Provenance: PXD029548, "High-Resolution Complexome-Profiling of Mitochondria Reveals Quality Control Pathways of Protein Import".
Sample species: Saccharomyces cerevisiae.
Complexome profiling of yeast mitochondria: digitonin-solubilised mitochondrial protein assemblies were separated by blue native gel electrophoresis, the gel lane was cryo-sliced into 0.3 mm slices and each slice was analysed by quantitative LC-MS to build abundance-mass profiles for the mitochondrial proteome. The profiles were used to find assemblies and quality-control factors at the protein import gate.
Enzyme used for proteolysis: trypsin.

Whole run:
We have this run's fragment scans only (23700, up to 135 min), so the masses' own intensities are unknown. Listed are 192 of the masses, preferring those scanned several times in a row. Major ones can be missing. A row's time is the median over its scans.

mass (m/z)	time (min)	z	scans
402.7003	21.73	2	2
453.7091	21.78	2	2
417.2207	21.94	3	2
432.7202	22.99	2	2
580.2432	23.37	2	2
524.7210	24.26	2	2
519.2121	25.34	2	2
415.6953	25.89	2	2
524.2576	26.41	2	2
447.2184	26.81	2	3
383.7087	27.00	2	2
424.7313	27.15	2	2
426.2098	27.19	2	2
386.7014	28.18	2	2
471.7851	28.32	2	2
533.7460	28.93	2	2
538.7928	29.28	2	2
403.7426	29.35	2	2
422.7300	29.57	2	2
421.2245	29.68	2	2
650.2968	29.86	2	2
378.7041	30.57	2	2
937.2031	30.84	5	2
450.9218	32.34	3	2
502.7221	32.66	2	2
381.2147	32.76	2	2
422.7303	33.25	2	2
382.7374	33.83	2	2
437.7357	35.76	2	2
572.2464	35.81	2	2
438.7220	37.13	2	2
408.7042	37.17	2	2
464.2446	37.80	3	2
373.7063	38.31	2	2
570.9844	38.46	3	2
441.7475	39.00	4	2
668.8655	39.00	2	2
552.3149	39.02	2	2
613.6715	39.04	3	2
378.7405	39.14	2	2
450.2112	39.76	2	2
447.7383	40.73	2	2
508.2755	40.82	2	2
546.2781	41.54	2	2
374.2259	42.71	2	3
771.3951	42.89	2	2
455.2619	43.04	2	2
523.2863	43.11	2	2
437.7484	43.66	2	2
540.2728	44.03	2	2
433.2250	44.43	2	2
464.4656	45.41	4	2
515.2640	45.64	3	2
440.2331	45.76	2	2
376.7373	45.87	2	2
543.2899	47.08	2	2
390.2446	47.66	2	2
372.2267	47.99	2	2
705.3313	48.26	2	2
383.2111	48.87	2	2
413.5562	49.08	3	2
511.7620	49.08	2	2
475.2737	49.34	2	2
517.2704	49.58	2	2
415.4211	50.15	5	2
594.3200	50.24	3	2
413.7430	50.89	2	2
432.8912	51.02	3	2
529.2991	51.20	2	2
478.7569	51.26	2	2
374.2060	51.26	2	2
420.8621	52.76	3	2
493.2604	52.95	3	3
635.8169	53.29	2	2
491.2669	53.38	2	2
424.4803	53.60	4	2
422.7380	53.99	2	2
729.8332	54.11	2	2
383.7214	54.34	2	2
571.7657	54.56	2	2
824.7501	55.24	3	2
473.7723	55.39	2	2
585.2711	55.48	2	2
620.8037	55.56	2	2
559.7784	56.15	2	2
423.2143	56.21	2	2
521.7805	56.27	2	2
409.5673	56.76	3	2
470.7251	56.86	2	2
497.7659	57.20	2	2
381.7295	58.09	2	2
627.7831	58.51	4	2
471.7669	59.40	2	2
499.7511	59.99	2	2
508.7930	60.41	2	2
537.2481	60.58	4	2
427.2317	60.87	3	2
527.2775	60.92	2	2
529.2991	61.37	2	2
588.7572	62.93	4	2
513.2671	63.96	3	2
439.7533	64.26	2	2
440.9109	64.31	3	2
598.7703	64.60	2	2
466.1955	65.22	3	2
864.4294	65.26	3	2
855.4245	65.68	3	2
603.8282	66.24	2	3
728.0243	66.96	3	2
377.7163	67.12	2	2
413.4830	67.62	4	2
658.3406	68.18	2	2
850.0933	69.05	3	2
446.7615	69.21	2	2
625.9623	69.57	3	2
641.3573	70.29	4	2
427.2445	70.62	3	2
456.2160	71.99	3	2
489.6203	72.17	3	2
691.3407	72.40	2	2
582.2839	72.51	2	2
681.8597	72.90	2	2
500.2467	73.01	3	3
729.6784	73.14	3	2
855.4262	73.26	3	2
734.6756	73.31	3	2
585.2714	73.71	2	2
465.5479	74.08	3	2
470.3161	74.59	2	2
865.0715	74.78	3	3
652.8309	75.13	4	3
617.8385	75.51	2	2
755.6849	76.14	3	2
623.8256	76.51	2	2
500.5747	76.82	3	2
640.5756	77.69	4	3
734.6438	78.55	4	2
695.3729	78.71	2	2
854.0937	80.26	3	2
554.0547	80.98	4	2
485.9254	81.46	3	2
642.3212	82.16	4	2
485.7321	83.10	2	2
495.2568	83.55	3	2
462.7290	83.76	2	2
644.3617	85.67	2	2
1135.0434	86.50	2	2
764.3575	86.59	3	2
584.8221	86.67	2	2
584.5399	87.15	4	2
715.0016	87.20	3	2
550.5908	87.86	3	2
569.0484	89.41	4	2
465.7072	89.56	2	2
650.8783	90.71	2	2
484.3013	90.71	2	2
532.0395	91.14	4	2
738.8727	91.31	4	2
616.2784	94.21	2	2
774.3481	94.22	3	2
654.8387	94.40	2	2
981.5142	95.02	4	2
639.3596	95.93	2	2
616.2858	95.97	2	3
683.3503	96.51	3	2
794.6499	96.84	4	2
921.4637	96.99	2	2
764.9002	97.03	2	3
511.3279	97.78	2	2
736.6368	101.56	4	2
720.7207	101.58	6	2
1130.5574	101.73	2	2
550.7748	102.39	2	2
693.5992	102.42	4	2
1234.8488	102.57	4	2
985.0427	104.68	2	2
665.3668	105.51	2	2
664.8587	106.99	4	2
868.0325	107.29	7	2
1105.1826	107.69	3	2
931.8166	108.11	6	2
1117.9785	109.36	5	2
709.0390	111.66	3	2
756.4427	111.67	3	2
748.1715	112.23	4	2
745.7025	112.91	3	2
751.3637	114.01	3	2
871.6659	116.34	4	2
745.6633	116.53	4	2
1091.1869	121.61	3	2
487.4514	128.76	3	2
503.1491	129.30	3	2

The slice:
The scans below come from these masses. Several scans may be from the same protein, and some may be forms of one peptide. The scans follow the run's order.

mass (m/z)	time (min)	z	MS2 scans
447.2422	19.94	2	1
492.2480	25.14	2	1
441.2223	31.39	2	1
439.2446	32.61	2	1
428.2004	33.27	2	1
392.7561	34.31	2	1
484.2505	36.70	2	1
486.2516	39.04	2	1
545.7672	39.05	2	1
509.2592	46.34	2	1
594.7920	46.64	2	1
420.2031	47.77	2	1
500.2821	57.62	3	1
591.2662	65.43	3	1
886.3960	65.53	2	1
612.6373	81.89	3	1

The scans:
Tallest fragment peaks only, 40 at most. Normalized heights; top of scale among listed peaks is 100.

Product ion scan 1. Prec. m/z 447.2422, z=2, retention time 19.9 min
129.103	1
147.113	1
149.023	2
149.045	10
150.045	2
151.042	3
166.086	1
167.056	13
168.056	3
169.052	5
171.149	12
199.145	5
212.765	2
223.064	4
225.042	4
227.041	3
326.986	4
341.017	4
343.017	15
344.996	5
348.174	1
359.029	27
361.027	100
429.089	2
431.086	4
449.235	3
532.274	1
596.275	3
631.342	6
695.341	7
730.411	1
Matched peaks: 147.113 (y1), 449.235 (y5), 596.275 (y6), 695.341 (y7), 348.174 (y7 2+), 199.145 (b2), 129.103 (y1-H2O), 532.274 (y6-CH4SO), 631.342 (y7-CH4SO), 730.411 (y8-CH4SO), 171.149 (a2)
Potential peptides:
  VVVM[Oxidation]SGASK (0.90)

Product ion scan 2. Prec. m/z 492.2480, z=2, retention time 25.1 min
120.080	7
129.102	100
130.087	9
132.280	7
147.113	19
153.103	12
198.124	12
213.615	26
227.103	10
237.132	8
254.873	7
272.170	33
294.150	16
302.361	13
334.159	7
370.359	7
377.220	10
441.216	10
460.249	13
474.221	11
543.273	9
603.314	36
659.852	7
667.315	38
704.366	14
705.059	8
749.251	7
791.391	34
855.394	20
Matched peaks: 147.113 (y1), 294.150 (y2), 441.216 (y3), 667.315 (y5), 334.159 (y5 2+), 855.394 (y7), 543.273 (b5), 129.102 (y1-H2O), 130.087 (y1-NH3), 377.220 (y3-CH4SO), 603.314 (y5-CH4SO), 704.366 (y6-CH4SO), 791.391 (y7-CH4SO), 198.124 (b2-H2O), 460.249 (precursor-CH4SO 2+), 120.080 (immonium F)
Potential peptides:
  KSTPEFM[Oxidation]K (0.99)

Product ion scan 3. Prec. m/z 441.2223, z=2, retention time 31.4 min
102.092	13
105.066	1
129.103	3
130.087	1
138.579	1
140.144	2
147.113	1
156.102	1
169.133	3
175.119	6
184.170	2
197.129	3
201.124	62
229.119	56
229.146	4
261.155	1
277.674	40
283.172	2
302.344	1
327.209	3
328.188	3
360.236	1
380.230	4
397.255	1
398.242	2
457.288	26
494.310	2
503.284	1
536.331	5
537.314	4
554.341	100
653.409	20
Matched peaks: 147.113 (y1), 261.155 (y2), 503.284 (y4), 129.103 (y1-H2O), 130.087 (y1-NH3)
Potential peptides:
  NTYLENK (0.55)
Further peaks fit a co-eluting peptide: DIVPPGKR/2 at m/z 441.26, with 175.119 (y1), 229.119 (b2), 328.188 (b3), 360.236 (y3), 457.288 (y4), 554.341 (y5), 653.409 (y6)

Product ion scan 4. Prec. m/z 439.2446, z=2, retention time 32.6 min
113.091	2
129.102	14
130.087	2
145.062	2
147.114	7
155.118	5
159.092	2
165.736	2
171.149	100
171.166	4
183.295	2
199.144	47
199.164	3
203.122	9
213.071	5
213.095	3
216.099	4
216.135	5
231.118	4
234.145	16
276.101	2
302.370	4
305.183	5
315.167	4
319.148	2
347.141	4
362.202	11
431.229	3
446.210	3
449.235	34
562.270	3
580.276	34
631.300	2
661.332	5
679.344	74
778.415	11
Against scan 1, this peptide measures about 16.00 Da lighter. Shared peaks include scan 1's b2, y1 and y5. Shifted by that mass: scan 1's y6 to 580.276, y7 to 679.344.
Matched peaks: 147.114 (y1), 234.145 (y2), 305.183 (y3), 362.202 (y4), 449.235 (y5), 580.276 (y6), 679.344 (y7), 778.415 (y8), 199.144 (b2), 129.102 (y1-H2O), 130.087 (y1-NH3), 216.135 (y2-H2O), 431.229 (y5-H2O), 562.270 (y6-H2O), 661.332 (y7-H2O), 171.149 (a2), 145.062 (internal-SG), 203.122 (internal-VM-CO), 216.099 (internal-SGA), 231.118 (internal-VM), 276.101 (internal-MSG), 347.141 (internal-MSGA)
Potential peptides:
  VVVMSGASK (0.99)

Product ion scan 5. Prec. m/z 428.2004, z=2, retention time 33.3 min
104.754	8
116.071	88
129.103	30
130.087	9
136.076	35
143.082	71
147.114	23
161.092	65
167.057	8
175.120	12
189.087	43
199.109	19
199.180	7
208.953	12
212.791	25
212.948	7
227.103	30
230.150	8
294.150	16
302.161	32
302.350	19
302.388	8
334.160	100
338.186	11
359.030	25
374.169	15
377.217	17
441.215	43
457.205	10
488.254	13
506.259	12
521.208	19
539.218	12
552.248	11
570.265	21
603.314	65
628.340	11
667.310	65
Relative to scan 2, this peptide measures about 128.10 Da lighter. Recurring here: that scan's y1, y2, y3, y5 and y5 2+.
Matched peaks: 147.114 (y1), 294.150 (y2), 441.215 (y3), 570.265 (y4), 667.310 (y5), 334.160 (y5 2+), 189.087 (b2), 129.103 (y1-H2O), 130.087 (y1-NH3), 230.150 (y2-CH4SO), 377.217 (y3-CH4SO), 506.259 (y4-CH4SO), 552.248 (y4-H2O), 603.314 (y5-CH4SO), 302.161 (y5-CH4SO 2+), 161.092 (a2), 374.169 (internal-PEF), 521.208 (internal-PEFM[Oxidation])
Potential peptides:
  STPEFM[Oxidation]K (0.99)

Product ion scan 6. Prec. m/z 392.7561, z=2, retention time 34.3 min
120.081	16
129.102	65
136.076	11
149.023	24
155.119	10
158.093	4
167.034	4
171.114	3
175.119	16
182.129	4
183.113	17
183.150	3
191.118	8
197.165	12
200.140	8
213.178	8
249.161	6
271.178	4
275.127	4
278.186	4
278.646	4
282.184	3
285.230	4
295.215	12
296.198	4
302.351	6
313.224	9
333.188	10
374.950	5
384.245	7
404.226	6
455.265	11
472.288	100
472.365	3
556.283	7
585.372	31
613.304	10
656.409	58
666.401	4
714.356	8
Matched peaks: 175.119 (y1), 472.288 (y4), 585.372 (y5), 656.409 (y6), 200.140 (b2), 313.224 (b3), 249.161 (b5 2+), 158.093 (y1-NH3), 271.178 (y2-NH3), 455.265 (y4-NH3), 182.129 (b2-H2O), 183.113 (b2-NH3), 295.215 (b3-H2O), 296.198 (b3-NH3), 285.230 (a3), 384.245 (precursor-NH3 2+), 282.184 (internal-AIP)
Potential peptides:
  KAIPSIR (0.99)

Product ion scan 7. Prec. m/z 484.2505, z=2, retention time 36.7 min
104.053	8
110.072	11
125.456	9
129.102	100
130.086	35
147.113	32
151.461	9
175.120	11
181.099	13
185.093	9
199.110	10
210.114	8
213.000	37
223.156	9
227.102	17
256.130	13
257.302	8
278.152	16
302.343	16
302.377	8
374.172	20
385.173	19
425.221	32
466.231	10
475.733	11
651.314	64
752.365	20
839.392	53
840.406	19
Compared with scan 2, this peptide measures about 16.00 Da lighter. Recurring here: that scan's y1. Moved by the same mass: that scan's y2 to 278.152, y3 to 425.221, y5 to 651.314, y7 to 839.392.
Matched peaks: 147.113 (y1), 278.152 (y2), 425.221 (y3), 651.314 (y5), 752.365 (y6), 839.392 (y7), 129.102 (y1-H2O), 130.086 (y1-NH3), 199.110 (b2-NH3), 475.733 (precursor-NH3 2+), 227.102 (internal-PE), 374.172 (internal-PEF), 104.053 (immonium M)
Potential peptides:
  KSTPEFMK (0.99)

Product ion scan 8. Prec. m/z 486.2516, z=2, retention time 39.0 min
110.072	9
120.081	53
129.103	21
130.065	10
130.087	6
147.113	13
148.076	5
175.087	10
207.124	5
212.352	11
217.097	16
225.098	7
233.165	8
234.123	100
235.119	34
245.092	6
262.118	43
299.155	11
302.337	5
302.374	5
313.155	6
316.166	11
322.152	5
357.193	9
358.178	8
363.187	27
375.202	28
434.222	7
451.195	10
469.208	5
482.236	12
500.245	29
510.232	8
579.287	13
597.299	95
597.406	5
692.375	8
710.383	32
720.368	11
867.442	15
Matched peaks: 147.113 (y1), 363.187 (y3), 500.245 (y4), 597.299 (y5), 299.155 (y5 2+), 710.383 (y6), 262.118 (b2), 375.202 (b3), 129.103 (y1-H2O), 130.087 (y1-NH3), 482.236 (y4-H2O), 579.287 (y5-H2O), 692.375 (y6-H2O), 245.092 (b2-NH3), 357.193 (b3-H2O), 358.178 (b3-NH3), 234.123 (a2), 207.124 (internal-PH-CO), 225.098 (internal-HS), 235.119 (internal-PH), 322.152 (internal-PHS), 451.195 (internal-PHSE), 110.072 (immonium H), 120.081 (immonium F)
Potential peptides:
  NFLPHSEK (0.99)

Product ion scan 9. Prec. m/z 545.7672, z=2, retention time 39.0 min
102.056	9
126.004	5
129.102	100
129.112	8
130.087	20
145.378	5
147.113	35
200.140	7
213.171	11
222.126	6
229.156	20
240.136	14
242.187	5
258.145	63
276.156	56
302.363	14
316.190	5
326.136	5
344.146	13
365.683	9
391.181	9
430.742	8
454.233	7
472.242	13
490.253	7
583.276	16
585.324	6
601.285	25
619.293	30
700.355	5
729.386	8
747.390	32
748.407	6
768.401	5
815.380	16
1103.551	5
Matched peaks: 147.113 (y1), 276.156 (y2), 391.181 (y3), 490.253 (y4), 619.293 (y5), 747.390 (y6), 430.742 (y7 2+), 344.146 (b3), 472.242 (b4), 601.285 (b5), 700.355 (b6), 815.380 (b7), 129.102 (y1-H2O), 130.087 (y1-NH3), 258.145 (y2-H2O), 729.386 (y6-H2O), 365.683 (y6-NH3 2+), 326.136 (b3-H2O), 454.233 (b4-H2O), 583.276 (b5-H2O), 242.187 (internal-LK), 102.056 (immonium E)
Potential peptides:
  [Formyl]-SDLKEVDEK (0.90)

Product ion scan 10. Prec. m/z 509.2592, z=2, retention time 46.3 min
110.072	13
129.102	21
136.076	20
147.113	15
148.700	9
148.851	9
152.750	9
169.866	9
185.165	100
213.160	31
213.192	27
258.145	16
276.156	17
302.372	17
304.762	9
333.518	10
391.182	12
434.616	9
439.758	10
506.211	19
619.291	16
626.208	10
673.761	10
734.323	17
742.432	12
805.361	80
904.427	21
Matched peaks: 147.113 (y1), 276.156 (y2), 391.182 (y3), 506.211 (y4), 619.291 (y5), 734.323 (y6), 805.361 (y7), 904.427 (y8), 213.160 (b2), 129.102 (y1-H2O), 258.145 (y2-H2O), 185.165 (a2)
Potential peptides:
  LVADIDDEK (0.99)

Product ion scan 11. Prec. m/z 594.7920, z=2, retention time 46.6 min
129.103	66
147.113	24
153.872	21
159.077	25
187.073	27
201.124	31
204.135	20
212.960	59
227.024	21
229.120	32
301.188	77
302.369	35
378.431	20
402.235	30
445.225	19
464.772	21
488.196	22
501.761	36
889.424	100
Matched peaks: 147.113 (y1), 204.135 (y2), 301.188 (y3), 402.235 (y4), 889.424 (y8), 501.761 (y9 2+), 187.073 (b2), 129.103 (y1-H2O), 159.077 (a2), 201.124 (internal-DI-CO), 229.120 (internal-DI)
Potential peptides:
  ADIDDEKTPGK (0.99)

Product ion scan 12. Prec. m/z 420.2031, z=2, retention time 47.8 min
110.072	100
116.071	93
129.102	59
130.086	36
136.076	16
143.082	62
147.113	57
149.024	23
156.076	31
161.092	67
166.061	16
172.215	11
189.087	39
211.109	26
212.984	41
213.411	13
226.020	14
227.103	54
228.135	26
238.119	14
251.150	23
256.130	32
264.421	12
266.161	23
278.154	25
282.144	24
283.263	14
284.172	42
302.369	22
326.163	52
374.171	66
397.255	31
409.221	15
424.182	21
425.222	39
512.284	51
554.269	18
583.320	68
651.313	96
Relative to scan 5, this peptide measures about 15.99 Da lighter. Shared peaks include that scan's b2 and y1. Moved by the same mass, divided by the ion's charge: scan 5's y2 to 278.154, y3 to 425.222, y4 to 554.269, y5 to 651.313, y5 2+ to 326.163.
Matched peaks: 147.113 (y1), 278.154 (y2), 425.222 (y3), 554.269 (y4), 651.313 (y5), 326.163 (y5 2+), 189.087 (b2), 129.102 (y1-H2O), 130.086 (y1-NH3), 161.092 (a2), 374.171 (internal-PEF)
Potential peptides:
  STPEFMK (0.99)

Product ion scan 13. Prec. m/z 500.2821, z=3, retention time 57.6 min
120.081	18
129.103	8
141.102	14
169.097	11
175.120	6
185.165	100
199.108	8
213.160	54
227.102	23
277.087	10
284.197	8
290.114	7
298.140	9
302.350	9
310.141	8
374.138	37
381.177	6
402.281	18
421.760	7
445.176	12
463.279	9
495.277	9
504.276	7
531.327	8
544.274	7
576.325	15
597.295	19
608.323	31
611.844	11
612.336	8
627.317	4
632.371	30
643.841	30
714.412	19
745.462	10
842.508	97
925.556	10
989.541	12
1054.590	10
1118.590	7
Matched peaks: 402.281 (y3), 531.327 (y4), 632.371 (y5), 745.462 (y6), 842.508 (y7), 421.760 (y7 2+), 989.541 (y8), 495.277 (y8 2+), 1118.590 (y9), 608.323 (y10 2+), 643.841 (y11 2+), 213.160 (b2), 284.197 (b3), 129.103 (y1-H2O), 463.279 (y8-CH4SO 2+), 1054.590 (y9-CH4SO), 576.325 (y10-CH4SO 2+), 611.844 (y11-CH4SO 2+), 185.165 (a2), 141.102 (internal-AP-CO), 169.097 (internal-AP), 199.108 (internal-PE-CO), 227.102 (internal-PE), 277.087 (internal-EM[Oxidation]), 298.140 (internal-APE), 374.138 (internal-PEM[Oxidation]), 445.176 (internal-APEM[Oxidation])
Potential peptides:
  LVAPEM[Oxidation]PLTEVRK (0.99)

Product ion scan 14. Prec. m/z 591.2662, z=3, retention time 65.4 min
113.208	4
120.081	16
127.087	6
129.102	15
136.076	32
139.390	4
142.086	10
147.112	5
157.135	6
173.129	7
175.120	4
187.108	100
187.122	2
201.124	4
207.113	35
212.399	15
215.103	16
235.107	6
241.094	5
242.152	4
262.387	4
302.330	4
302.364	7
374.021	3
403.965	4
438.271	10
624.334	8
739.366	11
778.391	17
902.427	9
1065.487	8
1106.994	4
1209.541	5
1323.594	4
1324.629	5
Matched peaks: 147.112 (y1), 438.271 (y3), 624.334 (y5), 739.366 (y6), 902.427 (y7), 1065.487 (y8), 1209.541 (y10), 1323.594 (y11), 215.103 (b2), 129.102 (y1-H2O), 187.108 (a2), 207.113 (internal-SF-CO), 235.107 (internal-SF), 120.081 (immonium F), 136.076 (immonium Y)
Potential peptides:
  DVSFNGSYYDADYKK (0.99)

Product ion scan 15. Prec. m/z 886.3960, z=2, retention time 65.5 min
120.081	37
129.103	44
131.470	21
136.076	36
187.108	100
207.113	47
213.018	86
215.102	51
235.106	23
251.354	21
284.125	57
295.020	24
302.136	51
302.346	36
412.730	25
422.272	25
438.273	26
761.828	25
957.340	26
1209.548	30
The same neutral mass as scan 14, at another charge and at about the same time. Recurring here: scan 14's b2, y3 and y10.
Matched peaks: 438.273 (y3), 1209.548 (y10), 215.102 (b2), 302.136 (b3), 129.103 (y1-H2O), 284.125 (b3-H2O), 187.108 (a2), 207.113 (internal-SF-CO), 235.106 (internal-SF), 120.081 (immonium F), 136.076 (immonium Y)
Potential peptides:
  DVSFNGSYYDADYKK (0.90)

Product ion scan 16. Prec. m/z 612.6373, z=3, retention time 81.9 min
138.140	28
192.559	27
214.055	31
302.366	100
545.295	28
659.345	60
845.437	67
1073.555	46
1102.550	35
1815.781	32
Matched peaks: 545.295 (y4), 659.345 (y5), 845.437 (y6), 1073.555 (y8)
Potential peptides:
  TM[Oxidation]GESIKDIWNEQIR (0.90)

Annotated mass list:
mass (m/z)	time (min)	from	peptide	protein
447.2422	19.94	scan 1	VVVM[Oxidation]SGASK	MRPL40
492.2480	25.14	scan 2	KSTPEFM[Oxidation]K	MRPL40
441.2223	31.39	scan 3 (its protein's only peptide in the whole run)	NTYLENK (uncertain)	AI3, if the peptide is right (rests on one peptide)
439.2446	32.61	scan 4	VVVMSGASK	MRPL40
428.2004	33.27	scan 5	STPEFM[Oxidation]K	MRPL40
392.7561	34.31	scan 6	KAIPSIR	MRPL40
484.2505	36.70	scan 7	KSTPEFMK	MRPL40
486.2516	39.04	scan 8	NFLPHSEK	MRPL40
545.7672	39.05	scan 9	[Formyl]-SDLKEVDEK	MRPL40
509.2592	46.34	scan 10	LVADIDDEK	MRPL40
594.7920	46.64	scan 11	ADIDDEKTPGK	MRPL40
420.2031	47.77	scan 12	STPEFMK	MRPL40
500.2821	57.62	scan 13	LVAPEM[Oxidation]PLTEVRK	MRPL40
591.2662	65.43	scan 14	DVSFNGSYYDADYKK	MRPL40
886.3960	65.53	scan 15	DVSFNGSYYDADYKK	MRPL40
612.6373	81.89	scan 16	TM[Oxidation]GESIKDIWNEQIR	MIC12

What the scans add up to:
- Scans 1, 2, 4, 5, 6, 7, 8, 9, 10, 11, 12, 13, 14 and 15: 10 peptides of Large ribosomal subunit protein uL24m (MRPL40, P36534). These scans cover residues 25-32, 36-52, 69-77, 133-145, 153-167, 221-227 and 246-258 of its 297 residues.